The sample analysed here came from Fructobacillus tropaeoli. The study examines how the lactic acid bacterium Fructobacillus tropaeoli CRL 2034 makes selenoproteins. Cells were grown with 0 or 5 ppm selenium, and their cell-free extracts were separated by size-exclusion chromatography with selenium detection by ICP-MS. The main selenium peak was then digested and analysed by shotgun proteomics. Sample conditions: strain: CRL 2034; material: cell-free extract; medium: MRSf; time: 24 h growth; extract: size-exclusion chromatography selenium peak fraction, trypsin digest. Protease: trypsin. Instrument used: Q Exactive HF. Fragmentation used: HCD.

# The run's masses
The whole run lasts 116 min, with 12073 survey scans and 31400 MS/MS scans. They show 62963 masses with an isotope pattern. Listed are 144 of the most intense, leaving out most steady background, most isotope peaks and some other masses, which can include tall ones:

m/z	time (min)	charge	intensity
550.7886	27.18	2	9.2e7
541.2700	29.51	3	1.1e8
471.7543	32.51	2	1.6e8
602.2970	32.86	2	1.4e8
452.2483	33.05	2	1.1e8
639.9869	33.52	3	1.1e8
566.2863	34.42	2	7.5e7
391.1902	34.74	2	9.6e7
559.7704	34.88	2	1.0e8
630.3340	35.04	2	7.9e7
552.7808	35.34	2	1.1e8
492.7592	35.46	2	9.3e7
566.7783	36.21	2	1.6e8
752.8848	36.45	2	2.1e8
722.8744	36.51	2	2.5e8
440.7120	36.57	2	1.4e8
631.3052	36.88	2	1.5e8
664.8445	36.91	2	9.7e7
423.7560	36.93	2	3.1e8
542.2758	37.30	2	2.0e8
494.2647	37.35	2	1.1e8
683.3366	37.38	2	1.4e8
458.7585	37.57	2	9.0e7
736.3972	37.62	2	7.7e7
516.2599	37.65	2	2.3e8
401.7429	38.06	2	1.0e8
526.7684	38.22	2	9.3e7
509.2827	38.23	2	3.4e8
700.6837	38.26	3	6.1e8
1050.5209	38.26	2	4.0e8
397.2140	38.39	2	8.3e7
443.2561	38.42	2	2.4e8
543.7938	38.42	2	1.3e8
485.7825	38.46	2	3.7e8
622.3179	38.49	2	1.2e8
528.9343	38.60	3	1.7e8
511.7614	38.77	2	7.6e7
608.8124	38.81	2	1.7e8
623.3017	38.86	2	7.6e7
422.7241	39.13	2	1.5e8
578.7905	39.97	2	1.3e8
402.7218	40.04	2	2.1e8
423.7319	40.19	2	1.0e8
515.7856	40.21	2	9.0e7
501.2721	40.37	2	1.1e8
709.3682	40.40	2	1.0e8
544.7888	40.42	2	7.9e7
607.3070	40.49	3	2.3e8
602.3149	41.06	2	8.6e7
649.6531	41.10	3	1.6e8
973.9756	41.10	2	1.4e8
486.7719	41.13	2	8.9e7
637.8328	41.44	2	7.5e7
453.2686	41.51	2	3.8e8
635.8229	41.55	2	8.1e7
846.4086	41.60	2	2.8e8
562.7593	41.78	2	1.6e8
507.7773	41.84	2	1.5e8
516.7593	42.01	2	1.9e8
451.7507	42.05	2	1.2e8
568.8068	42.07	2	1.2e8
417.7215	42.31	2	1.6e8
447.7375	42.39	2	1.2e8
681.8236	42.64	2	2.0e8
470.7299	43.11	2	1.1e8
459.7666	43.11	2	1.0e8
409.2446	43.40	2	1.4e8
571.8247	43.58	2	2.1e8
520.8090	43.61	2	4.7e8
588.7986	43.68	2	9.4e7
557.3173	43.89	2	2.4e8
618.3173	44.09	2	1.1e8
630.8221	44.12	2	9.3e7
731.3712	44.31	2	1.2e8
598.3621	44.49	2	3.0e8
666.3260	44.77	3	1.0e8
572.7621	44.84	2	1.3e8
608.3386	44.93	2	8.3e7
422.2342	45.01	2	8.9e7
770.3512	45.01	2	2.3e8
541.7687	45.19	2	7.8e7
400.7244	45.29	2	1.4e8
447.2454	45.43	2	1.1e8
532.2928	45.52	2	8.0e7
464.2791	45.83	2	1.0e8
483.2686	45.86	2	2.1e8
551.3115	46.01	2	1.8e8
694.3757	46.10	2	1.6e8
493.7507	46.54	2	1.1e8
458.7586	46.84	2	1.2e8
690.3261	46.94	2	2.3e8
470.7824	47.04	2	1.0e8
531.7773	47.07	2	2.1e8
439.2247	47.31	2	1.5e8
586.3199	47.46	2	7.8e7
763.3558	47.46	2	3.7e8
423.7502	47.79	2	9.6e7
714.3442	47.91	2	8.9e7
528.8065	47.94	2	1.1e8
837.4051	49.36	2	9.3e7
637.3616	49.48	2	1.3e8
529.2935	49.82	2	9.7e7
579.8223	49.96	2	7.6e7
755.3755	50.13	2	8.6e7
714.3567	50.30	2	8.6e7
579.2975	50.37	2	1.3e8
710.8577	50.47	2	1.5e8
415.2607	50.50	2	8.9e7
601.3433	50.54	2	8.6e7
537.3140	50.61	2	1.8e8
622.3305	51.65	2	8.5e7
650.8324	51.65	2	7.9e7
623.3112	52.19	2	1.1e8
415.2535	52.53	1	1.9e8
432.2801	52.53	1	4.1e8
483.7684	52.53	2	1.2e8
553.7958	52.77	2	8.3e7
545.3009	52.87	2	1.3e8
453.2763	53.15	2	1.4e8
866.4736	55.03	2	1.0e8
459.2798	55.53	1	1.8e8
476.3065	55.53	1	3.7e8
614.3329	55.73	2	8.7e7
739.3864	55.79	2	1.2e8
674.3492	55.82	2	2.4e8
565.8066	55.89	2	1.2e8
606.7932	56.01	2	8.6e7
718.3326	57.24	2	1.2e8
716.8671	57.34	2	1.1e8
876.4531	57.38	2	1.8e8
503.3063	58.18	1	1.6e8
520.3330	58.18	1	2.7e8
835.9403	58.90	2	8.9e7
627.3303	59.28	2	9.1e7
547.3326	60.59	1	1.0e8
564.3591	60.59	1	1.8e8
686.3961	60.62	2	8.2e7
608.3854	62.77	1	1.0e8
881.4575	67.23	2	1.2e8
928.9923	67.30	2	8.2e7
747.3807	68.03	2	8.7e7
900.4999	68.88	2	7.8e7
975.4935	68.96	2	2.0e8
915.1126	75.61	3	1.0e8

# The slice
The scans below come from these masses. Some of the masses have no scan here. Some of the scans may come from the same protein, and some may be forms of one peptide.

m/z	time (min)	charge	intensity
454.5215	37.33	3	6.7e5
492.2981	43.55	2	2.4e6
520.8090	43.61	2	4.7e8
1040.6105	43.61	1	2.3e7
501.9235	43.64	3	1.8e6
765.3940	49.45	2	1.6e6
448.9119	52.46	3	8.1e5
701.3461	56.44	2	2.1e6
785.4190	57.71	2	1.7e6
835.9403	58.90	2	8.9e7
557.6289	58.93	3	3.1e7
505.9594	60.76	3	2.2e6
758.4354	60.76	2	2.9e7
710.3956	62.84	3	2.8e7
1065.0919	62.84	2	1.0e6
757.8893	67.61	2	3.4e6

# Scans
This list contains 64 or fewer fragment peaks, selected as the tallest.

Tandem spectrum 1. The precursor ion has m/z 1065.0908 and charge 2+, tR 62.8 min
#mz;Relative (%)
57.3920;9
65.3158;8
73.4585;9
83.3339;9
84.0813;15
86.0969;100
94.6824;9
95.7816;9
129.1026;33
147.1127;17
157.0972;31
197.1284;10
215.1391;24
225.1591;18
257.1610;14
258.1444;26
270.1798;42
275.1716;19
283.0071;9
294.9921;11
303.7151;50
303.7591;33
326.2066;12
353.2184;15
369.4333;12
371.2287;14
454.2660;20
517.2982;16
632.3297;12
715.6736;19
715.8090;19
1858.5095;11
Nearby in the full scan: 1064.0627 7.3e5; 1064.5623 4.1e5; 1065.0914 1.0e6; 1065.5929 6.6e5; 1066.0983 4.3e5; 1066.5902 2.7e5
Candidate sequences:
* GVLTTGTEVEIVGLKDEIQK (0.90)
From: Elongation factor Tu (tuf, A0A3F3H228)
Assignments:
* 147.1127 = y1
* 275.1716 = y2
* 517.2982 = y4
* 632.3297 = y5
* 157.0972 = b2
* 270.1798 = b3
* 371.2287 = b4
* 257.1610 = y2-18
* 258.1444 = y2-17
* 353.2184 = b4-18
* 454.2660 = b5-18
* 129.1026 = a2
* 197.1284 = int. LT-18
* 215.1391 = int. LT
* 84.0813 = immonium K-17
* 86.0969 = immonium L/I

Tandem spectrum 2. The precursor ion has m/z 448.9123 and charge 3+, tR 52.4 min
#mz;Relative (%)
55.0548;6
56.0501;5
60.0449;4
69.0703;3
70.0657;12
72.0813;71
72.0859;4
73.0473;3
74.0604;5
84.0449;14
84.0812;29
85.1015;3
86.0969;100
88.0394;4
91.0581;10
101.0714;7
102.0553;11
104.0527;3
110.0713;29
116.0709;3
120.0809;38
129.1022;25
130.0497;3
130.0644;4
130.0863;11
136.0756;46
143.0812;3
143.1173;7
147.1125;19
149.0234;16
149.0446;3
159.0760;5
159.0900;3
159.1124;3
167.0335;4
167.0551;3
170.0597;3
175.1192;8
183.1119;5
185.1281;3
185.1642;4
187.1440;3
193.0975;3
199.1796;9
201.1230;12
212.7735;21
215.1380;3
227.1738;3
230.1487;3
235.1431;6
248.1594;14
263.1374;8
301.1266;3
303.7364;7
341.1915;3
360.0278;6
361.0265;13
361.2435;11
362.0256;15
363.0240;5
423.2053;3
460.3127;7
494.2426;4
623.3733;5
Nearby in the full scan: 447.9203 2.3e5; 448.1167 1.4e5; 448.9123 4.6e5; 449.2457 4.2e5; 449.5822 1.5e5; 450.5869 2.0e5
Candidate sequences:
* KFM[+15.9949]AEVYVLTK (0.99)
From: Elongation factor Tu (tuf, A0A3F3H228)
Assignments:
* 147.1125 = y1
* 74.0604 = y1^2
* 248.1594 = y2
* 361.2435 = y3
* 460.3127 = y4
* 623.3733 = y5
* 423.2053 = b3
* 494.2426 = b4
* 129.1022 = y1-18
* 130.0863 = y1-17
* 230.1487 = y2-18
* 116.0709 = y2-17^2
* 187.1440 = int. LT-28
* 215.1380 = int. LT
* 235.1431 = int. VY-28
* 263.1374 = int. VY
* 72.0813 = immonium V
* 84.0449 = immonium E-18
* 84.0812 = immonium K-17
* 86.0969 = immonium L/I
* 102.0553 = immonium E
* 104.0527 = immonium M
* 120.0809 = immonium F
* 136.0756 = immonium Y

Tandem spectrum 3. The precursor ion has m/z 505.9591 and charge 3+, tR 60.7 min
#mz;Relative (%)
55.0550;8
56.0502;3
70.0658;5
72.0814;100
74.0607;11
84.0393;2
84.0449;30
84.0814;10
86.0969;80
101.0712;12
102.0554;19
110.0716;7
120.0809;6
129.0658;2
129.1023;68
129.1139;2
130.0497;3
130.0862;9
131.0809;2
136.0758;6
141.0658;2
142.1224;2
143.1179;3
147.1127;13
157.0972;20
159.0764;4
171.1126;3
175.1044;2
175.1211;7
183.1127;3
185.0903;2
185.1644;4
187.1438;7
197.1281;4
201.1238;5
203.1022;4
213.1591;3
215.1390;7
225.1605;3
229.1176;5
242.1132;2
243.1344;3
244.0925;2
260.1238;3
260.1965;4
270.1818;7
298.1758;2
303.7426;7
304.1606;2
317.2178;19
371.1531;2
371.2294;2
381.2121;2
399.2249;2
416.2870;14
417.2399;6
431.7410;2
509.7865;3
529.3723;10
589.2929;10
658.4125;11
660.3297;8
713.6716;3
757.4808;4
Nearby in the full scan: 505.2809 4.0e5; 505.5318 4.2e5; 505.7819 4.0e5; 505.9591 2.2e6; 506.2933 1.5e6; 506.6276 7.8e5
Compared with scan 1, the neutral mass is about 613.31 Da lighter. Recurring here: scan 1's b2, b3, b4 and y1.
Candidate sequences:
* GVLTTGTEVEIVGLK (0.99)
From: Elongation factor Tu (tuf, A0A3F3H228)
Assignments:
* 147.1127 = y1
* 74.0607 = y1^2
* 260.1965 = y2
* 317.2178 = y3
* 416.2870 = y4
* 529.3723 = y5
* 658.4125 = y6
* 757.4808 = y7
* 157.0972 = b2
* 270.1818 = b3
* 371.2294 = b4
* 130.0862 = y1-17
* 129.1023 = a2
* 131.0809 = int. TG-28
* 141.0658 = int. TG-18
* 143.1179 = int. GL-28
* 159.0764 = int. TG
* 171.1126 = int. GL
* 185.0903 = int. TT-18
* 185.1644 = int. VL-28
* 187.1438 = int. LT-28
* 197.1281 = int. LT-18
* 201.1238 = int. EV-28
* 203.1022 = int. TT
* 213.1591 = int. VL
* 215.1390 = int. LT
* 229.1176 = int. EV
* 242.1132 = int. TTG-18
* 243.1344 = int. EI
* 260.1238 = int. TTG
* 399.2249 = int. EIVG
* 72.0814 = immonium V
* 84.0449 = immonium E-18
* 84.0814 = immonium K-17
* 86.0969 = immonium L/I
* 102.0554 = immonium E

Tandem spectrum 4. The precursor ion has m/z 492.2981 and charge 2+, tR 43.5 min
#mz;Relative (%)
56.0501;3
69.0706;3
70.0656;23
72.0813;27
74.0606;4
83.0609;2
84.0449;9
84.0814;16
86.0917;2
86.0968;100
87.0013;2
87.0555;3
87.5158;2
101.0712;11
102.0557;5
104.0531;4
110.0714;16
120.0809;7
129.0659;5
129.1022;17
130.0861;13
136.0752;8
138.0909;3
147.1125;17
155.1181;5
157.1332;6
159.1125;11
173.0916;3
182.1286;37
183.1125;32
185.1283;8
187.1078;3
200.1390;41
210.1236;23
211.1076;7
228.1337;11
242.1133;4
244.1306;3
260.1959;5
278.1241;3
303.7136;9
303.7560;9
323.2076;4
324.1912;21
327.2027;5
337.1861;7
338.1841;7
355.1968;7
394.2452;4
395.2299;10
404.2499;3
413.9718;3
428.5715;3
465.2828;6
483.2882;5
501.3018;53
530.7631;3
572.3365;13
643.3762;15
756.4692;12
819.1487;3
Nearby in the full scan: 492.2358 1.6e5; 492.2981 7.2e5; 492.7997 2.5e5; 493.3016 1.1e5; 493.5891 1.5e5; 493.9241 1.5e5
Candidate sequences:
* QVLAAPGSIK (0.99)
From: Elongation factor Tu (tuf, A0A3F3H228)
Assignments:
* 147.1125 = y1
* 260.1959 = y2
* 404.2499 = y4
* 501.3018 = y5
* 572.3365 = y6
* 643.3762 = y7
* 228.1337 = b2
* 483.2882 = b5
* 129.1022 = y1-18
* 130.0861 = y1-17
* 210.1236 = b2-18
* 211.1076 = b2-17
* 323.2076 = b3-18
* 324.1912 = b3-17
* 394.2452 = b4-18
* 395.2299 = b4-17
* 465.2828 = b5-18
* 101.0712 = a1
* 200.1390 = a2
* 157.1332 = int. LA-28
* 185.1283 = int. LA
* 242.1133 = int. PGS
* 355.1968 = int. PGSI
* 70.0656 = immonium P
* 72.0813 = immonium V
* 84.0449 = immonium Q-17
* 84.0814 = immonium K-17
* 86.0968 = immonium L/I

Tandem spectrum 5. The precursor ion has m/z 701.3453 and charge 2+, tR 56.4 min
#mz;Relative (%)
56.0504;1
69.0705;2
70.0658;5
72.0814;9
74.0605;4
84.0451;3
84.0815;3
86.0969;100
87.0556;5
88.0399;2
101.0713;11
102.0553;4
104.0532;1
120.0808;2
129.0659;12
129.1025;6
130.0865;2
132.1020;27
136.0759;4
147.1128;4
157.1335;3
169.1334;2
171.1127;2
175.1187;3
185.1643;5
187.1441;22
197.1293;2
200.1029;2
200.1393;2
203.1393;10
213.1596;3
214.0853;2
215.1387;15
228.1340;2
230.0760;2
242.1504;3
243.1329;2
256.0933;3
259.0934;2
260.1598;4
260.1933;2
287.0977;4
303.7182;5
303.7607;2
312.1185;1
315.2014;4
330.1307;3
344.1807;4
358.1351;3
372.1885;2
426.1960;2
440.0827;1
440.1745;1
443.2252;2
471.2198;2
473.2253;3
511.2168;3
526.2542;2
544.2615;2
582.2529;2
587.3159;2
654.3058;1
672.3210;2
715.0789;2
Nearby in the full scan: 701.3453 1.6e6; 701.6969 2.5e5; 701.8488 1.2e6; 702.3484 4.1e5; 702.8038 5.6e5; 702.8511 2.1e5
Candidate sequences:
* TLEEAQAGDNIGAL (0.99)
From: Elongation factor Tu (tuf, A0A3F3H228)
Assignments:
* 132.1020 = y1
* 203.1393 = y2
* 260.1598 = y3
* 215.1387 = b2
* 344.1807 = b3
* 473.2253 = b4
* 544.2615 = b5
* 672.3210 = b6
* 242.1504 = y3-18
* 197.1293 = b2-18
* 526.2542 = b5-18
* 654.3058 = b6-18
* 74.0605 = a1
* 187.1441 = a2
* 129.0659 = int. AG
* 171.1127 = int. IG
* 200.1029 = int. AQ
* 200.1393 = int. NI-28
* 228.1340 = int. NI
* 230.0760 = int. DN
* 243.1329 = int. LE
* 259.0934 = int. EE
* 287.0977 = int. GDN
* 312.1185 = int. EEA-18
* 330.1307 = int. EEA
* 358.1351 = int. AGDN
* 84.0451 = immonium E-18
* 86.0969 = immonium L/I
* 87.0556 = immonium N
* 88.0399 = immonium D
* 101.0713 = immonium Q
* 102.0553 = immonium E

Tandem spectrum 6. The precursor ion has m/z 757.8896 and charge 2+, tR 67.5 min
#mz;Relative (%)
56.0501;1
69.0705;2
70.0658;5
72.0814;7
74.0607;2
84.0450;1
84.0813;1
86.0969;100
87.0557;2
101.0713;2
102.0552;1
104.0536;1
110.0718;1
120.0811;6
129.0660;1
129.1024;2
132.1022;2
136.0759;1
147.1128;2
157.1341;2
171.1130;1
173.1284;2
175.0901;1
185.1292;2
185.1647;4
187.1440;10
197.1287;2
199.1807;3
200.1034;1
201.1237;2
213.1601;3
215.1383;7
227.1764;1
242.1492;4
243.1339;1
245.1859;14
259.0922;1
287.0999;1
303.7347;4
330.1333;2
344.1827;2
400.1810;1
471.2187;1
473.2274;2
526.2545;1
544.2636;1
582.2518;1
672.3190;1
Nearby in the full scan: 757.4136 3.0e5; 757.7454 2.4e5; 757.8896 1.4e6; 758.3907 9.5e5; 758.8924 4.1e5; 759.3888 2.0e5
Against scan 5, this peptide measures about 113.09 Da heavier. The peaks in common include that scan's b2, b3, b4, b5, b6 and y1.
Candidate sequences:
* TLEEAQAGDNIGALL (0.99)
From: Elongation factor Tu (tuf, A0A3F3H228)
Assignments:
* 132.1022 = y1
* 245.1859 = y2
* 215.1383 = b2
* 344.1827 = b3
* 473.2274 = b4
* 544.2636 = b5
* 672.3190 = b6
* 227.1764 = y2-18
* 197.1287 = b2-18
* 526.2545 = b5-18
* 74.0607 = a1
* 187.1440 = a2
* 129.0660 = int. AG
* 157.1341 = int. AL-28
* 171.1130 = int. IG
* 185.1292 = int. AL
* 200.1034 = int. AQ
* 242.1492 = int. IGA
* 243.1339 = int. LE
* 259.0922 = int. EE
* 287.0999 = int. GDN
* 400.1810 = int. EAQA
* 84.0450 = immonium E-18
* 86.0969 = immonium L/I
* 87.0557 = immonium N
* 101.0713 = immonium Q
* 102.0552 = immonium E

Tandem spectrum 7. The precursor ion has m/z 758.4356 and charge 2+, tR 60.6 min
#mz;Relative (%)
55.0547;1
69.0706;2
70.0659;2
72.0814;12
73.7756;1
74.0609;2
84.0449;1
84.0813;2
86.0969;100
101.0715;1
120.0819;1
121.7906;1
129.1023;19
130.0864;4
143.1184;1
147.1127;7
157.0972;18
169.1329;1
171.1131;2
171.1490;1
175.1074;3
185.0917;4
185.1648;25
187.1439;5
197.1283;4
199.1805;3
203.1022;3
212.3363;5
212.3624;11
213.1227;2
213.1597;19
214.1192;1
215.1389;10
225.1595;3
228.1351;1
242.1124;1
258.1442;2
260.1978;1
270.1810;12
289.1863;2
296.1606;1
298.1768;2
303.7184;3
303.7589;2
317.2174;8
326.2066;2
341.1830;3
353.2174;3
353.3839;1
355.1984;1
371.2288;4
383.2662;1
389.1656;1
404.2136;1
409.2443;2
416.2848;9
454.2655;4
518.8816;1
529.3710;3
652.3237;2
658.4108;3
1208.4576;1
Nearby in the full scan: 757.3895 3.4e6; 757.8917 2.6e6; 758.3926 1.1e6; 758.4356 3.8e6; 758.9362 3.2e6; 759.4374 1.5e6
Same neutral mass as scan 3, in a different charge state and at about the same time. Shared peaks include that scan's b3, b4, y1, y2, y3, y4, y5 and y6.
Candidate sequences:
* GVLTTGTEVEIVGLK (0.99)
From: Elongation factor Tu (tuf, A0A3F3H228)
Assignments:
* 147.1127 = y1
* 260.1978 = y2
* 317.2174 = y3
* 416.2848 = y4
* 529.3710 = y5
* 658.4108 = y6
* 157.0972 = b2
* 270.1810 = b3
* 371.2288 = b4
* 130.0864 = y1-17
* 353.2174 = b4-18
* 454.2655 = b5-18
* 129.1023 = a2
* 143.1184 = int. GL-28
* 171.1131 = int. GL
* 175.1074 = int. TT-28
* 185.0917 = int. TT-18
* 185.1648 = int. VL-28
* 187.1439 = int. LT-28
* 197.1283 = int. LT-18
* 203.1022 = int. TT
* 213.1597 = int. VL
* 215.1389 = int. LT
* 383.2662 = int. IVGL
* 389.1656 = int. TGTE
* 72.0814 = immonium V
* 74.0609 = immonium T
* 84.0449 = immonium E-18
* 84.0813 = immonium K-17
* 86.0969 = immonium L/I

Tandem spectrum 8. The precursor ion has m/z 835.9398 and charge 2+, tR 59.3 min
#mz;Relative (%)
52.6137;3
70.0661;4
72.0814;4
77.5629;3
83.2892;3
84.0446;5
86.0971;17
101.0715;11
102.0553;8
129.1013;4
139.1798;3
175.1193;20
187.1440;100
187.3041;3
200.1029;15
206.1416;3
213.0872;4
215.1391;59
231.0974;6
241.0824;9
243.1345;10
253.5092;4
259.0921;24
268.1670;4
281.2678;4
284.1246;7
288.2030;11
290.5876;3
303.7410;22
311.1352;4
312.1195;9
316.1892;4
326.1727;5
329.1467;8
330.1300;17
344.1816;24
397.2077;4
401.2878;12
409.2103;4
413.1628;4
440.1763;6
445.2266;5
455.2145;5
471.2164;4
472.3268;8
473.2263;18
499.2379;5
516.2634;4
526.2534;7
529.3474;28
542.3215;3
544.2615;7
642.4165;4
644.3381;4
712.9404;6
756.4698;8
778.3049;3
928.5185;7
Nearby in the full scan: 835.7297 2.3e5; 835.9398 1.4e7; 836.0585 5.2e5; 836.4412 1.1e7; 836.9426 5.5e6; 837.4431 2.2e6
Relative to scan 6, this peptide measures about 156.10 Da heavier. Shared peaks include that scan's b2, b3, b4 and b5. Shifted by that mass: scan 6's y1 to 288.2030 (y2 here), y2 to 401.2878 (y3 here).
Candidate sequences:
* TLEEAQAGDNIGALLR (0.99)
From: Elongation factor Tu (tuf, A0A3F3H228)
Assignments:
* 175.1193 = y1
* 288.2030 = y2
* 401.2878 = y3
* 472.3268 = y4
* 529.3474 = y5
* 756.4698 = y7
* 928.5185 = y9
* 215.1391 = b2
* 344.1816 = b3
* 473.2263 = b4
* 544.2615 = b5
* 326.1727 = b3-18
* 455.2145 = b4-18
* 526.2534 = b5-18
* 187.1440 = a2
* 316.1892 = a3
* 445.2266 = a4
* 516.2634 = a5
* 200.1029 = int. AQ
* 231.0974 = int. EE-28
* 241.0824 = int. EE-18
* 243.1345 = int. LE
* 259.0921 = int. EE
* 311.1352 = int. EAQ-18
* 312.1195 = int. EEA-18
* 329.1467 = int. EAQ
* 330.1300 = int. EEA
* 84.0446 = immonium E-18
* 86.0971 = immonium L/I
* 101.0715 = immonium Q
* 102.0553 = immonium E

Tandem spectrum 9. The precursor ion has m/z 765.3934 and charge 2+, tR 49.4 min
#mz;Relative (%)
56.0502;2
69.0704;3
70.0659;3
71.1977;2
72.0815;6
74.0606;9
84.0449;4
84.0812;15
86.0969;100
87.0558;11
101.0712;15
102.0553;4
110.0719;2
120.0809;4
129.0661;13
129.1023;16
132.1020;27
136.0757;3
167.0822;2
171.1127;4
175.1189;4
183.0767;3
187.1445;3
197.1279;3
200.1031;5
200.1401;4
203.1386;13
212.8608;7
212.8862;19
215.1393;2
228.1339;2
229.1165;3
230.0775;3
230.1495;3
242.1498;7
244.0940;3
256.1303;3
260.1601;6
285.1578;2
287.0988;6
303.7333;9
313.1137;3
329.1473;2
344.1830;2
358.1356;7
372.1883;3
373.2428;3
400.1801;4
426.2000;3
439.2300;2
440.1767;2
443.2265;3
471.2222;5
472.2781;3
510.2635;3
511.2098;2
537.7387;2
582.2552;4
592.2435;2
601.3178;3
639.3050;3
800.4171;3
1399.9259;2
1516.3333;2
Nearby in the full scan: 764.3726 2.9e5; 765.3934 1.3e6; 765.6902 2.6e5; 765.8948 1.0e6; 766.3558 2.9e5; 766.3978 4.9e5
Compared with scan 5, the neutral mass is about 128.10 Da heavier. Recurring here: that scan's y1, y2 and y3. Moved by the same mass: that scan's b3 to 472.2781 (b4 here), b4 to 601.3178 (b5 here), b6 to 800.4171 (b7 here).
Candidate sequences:
* KTLEEAQAGDNIGAL (0.99)
From: Elongation factor Tu (tuf, A0A3F3H228)
Assignments:
* 132.1020 = y1
* 203.1386 = y2
* 260.1601 = y3
* 373.2428 = y4
* 230.1495 = b2
* 472.2781 = b4
* 601.3178 = b5
* 800.4171 = b7
* 242.1498 = y3-18
* 244.0940 = int. AGD
* 285.1578 = int. NIG
* 287.0988 = int. GDN
* 329.1473 = int. EAQ
* 344.1830 = int. TLE
* 358.1356 = int. AGDN
* 400.1801 = int. EAQA
* 74.0606 = immonium T
* 84.0449 = immonium E-18
* 84.0812 = immonium K-17
* 86.0969 = immonium L/I
* 87.0558 = immonium N
* 101.0712 = immonium Q
* 102.0553 = immonium E

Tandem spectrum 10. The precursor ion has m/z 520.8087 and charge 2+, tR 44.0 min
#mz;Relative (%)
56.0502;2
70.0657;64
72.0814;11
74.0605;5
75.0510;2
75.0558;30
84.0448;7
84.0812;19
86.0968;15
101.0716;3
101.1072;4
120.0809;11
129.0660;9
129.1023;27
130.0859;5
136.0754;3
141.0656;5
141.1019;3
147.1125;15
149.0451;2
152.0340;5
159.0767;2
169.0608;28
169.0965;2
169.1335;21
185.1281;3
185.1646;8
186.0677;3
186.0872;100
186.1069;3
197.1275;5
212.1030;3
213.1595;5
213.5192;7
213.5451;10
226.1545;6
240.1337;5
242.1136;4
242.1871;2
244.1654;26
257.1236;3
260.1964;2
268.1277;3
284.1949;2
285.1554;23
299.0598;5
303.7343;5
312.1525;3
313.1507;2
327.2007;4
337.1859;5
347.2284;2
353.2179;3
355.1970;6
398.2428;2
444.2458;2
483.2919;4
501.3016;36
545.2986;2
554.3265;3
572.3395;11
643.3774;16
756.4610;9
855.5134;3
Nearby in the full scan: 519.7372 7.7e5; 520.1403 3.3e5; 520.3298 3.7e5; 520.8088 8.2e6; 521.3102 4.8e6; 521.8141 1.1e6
Relative to scan 4, the neutral mass is about 57.02 Da heavier. The peaks in common include that scan's y1, y2, y5, y6 and y7. Moved by the same mass: that scan's b2 to 285.1554 (b3 here).
Candidate sequences:
* GQVLAAPGSIK (0.99)
From: Elongation factor Tu (tuf, A0A3F3H228)
Assignments:
* 147.1125 = y1
* 260.1964 = y2
* 347.2284 = y3
* 501.3016 = y5
* 572.3395 = y6
* 643.3774 = y7
* 756.4610 = y8
* 186.0872 = b2
* 285.1554 = b3
* 398.2428 = b4
* 129.1023 = y1-18
* 130.0859 = y1-17
* 242.1871 = y2-18
* 483.2919 = y5-18
* 554.3265 = y6-18
* 169.0608 = b2-17
* 268.1277 = b3-17
* 141.1019 = int. AP-28
* 169.0965 = int. AP
* 185.1281 = int. LA
* 185.1646 = int. VL-28
* 213.1595 = int. VL
* 240.1337 = int. AAP
* 242.1136 = int. PGS
* 284.1949 = int. VLA
* 313.1507 = int. APGS
* 353.2179 = int. LAAP
* 355.1970 = int. PGSI
* 70.0657 = immonium P
* 72.0814 = immonium V
* 84.0448 = immonium Q-17
* 84.0812 = immonium K-17
* 86.0968 = immonium L/I
* 101.0716 = immonium Q
* 101.1072 = immonium K

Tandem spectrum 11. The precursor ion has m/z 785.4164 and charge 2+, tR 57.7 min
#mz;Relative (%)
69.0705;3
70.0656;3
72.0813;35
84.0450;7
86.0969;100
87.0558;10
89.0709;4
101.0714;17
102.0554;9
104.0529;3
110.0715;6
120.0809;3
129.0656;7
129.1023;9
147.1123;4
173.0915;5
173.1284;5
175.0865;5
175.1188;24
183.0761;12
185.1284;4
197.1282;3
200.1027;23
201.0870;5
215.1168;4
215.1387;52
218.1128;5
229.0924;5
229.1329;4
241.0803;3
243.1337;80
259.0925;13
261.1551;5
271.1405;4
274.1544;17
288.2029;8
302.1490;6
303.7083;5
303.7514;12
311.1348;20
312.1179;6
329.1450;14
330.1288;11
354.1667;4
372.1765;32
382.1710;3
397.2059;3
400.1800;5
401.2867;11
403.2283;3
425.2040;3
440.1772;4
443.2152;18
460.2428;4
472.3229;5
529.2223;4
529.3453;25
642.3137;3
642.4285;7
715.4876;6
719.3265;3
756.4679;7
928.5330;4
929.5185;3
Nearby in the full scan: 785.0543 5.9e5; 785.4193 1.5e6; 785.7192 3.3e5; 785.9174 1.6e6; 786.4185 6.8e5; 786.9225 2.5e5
Compared with scan 8, the neutral mass is about 101.05 Da lighter. Shared peaks include that scan's y1, y2, y3, y4, y5 and y7. Shifted by that mass: scan 8's b3 to 243.1337 (b2 here), b4 to 372.1765 (b3 here), b5 to 443.2152 (b4 here).
Candidate sequences:
* LEEAQAGDNIGALLR (0.99)
From: Elongation factor Tu (tuf, A0A3F3H228)
Assignments:
* 175.1188 = y1
* 288.2029 = y2
* 401.2867 = y3
* 472.3229 = y4
* 529.3453 = y5
* 642.4285 = y6
* 756.4679 = y7
* 243.1337 = b2
* 372.1765 = b3
* 443.2152 = b4
* 642.3137 = b6
* 354.1667 = b3-18
* 425.2040 = b4-18
* 215.1387 = a2
* 129.0656 = int. AG
* 173.0915 = int. EA-28
* 183.0761 = int. EA-18
* 185.1284 = int. AL
* 200.1027 = int. AQ
* 201.0870 = int. EA
* 241.0803 = int. EE-18
* 259.0925 = int. EE
* 271.1405 = int. AQA
* 311.1348 = int. EAQ-18
* 312.1179 = int. EEA-18
* 329.1450 = int. EAQ
* 330.1288 = int. EEA
* 400.1800 = int. EAQA
* 84.0450 = immonium E-18
* 86.0969 = immonium L/I
* 87.0558 = immonium N
* 101.0714 = immonium Q
* 102.0554 = immonium E

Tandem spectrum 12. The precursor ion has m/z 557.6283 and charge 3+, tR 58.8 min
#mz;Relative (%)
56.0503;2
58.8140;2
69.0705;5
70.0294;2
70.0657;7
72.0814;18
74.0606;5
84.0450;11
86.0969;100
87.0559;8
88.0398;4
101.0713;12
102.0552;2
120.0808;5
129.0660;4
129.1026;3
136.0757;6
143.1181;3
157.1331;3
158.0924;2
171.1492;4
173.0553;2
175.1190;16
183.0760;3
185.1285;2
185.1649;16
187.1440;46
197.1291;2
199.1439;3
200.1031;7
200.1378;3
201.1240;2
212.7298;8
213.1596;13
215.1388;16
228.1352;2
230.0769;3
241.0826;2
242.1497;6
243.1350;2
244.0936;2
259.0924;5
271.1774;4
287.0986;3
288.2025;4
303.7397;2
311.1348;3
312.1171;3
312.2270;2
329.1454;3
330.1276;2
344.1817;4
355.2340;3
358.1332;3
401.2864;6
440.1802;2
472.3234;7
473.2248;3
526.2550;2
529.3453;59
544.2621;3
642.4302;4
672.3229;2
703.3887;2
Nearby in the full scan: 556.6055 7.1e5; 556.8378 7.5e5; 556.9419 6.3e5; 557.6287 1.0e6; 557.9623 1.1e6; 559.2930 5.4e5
The same neutral mass as scan 8, in a different charge state. The peaks in common include scan 8's b3, b4, b5, y1, y2, y3, y4 and y5.
Candidate sequences:
* TLEEAQAGDNIGALLR (0.99)
From: Elongation factor Tu (tuf, A0A3F3H228)
Assignments:
* 175.1190 = y1
* 288.2025 = y2
* 401.2864 = y3
* 472.3234 = y4
* 529.3453 = y5
* 642.4302 = y6
* 215.1388 = b2
* 344.1817 = b3
* 473.2248 = b4
* 544.2621 = b5
* 672.3229 = b6
* 158.0924 = y1-17
* 271.1774 = y2-17
* 197.1291 = b2-18
* 526.2550 = b5-18
* 74.0606 = a1
* 187.1440 = a2
* 129.0660 = int. AG
* 157.1331 = int. AL-28
* 173.0553 = int. GD
* 185.1285 = int. AL
* 200.1031 = int. AQ
* 200.1378 = int. NI-28
* 228.1352 = int. NI
* 230.0769 = int. DN
* 241.0826 = int. EE-18
* 242.1497 = int. IGA
* 243.1350 = int. LE
* 244.0936 = int. AGD
* 259.0924 = int. EE
* 287.0986 = int. GDN
* 311.1348 = int. EAQ-18
* 312.1171 = int. EEA-18
* 329.1454 = int. EAQ
* 330.1276 = int. EEA
* 355.2340 = int. IGAL
* 358.1332 = int. AGDN
* 84.0450 = immonium E-18
* 86.0969 = immonium L/I
* 87.0559 = immonium N
* 88.0398 = immonium D
* 101.0713 = immonium Q
* 102.0552 = immonium E

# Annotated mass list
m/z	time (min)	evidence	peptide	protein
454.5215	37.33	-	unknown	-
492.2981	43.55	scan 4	QVLAAPGSIK	tuf
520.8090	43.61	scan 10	GQVLAAPGSIK	tuf
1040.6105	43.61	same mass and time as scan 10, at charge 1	GQVLAAPGSIK	tuf
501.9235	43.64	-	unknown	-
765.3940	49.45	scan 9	KTLEEAQAGDNIGAL	tuf
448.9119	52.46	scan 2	KFM[+15.9949]AEVYVLTK	tuf
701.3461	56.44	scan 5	TLEEAQAGDNIGAL	tuf
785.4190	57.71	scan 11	LEEAQAGDNIGALLR	tuf
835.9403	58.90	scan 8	TLEEAQAGDNIGALLR	tuf
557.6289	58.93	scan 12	TLEEAQAGDNIGALLR	tuf
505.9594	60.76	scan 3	GVLTTGTEVEIVGLK	tuf
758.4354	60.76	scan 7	GVLTTGTEVEIVGLK	tuf
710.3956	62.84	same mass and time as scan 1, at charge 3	GVLTTGTEVEIVGLKDEIQK	tuf
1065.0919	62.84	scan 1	GVLTTGTEVEIVGLKDEIQK	tuf
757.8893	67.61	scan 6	TLEEAQAGDNIGALL	tuf

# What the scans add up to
- Scans 1, 2, 3, 4, 5, 6, 7, 8, 9, 10, 11 and 12: 10 peptides of Elongation factor Tu (tuf, A0A3F3H228). These scans cover residues 235-254, 265-281, 291-301 and 305-315 of its 395 residues.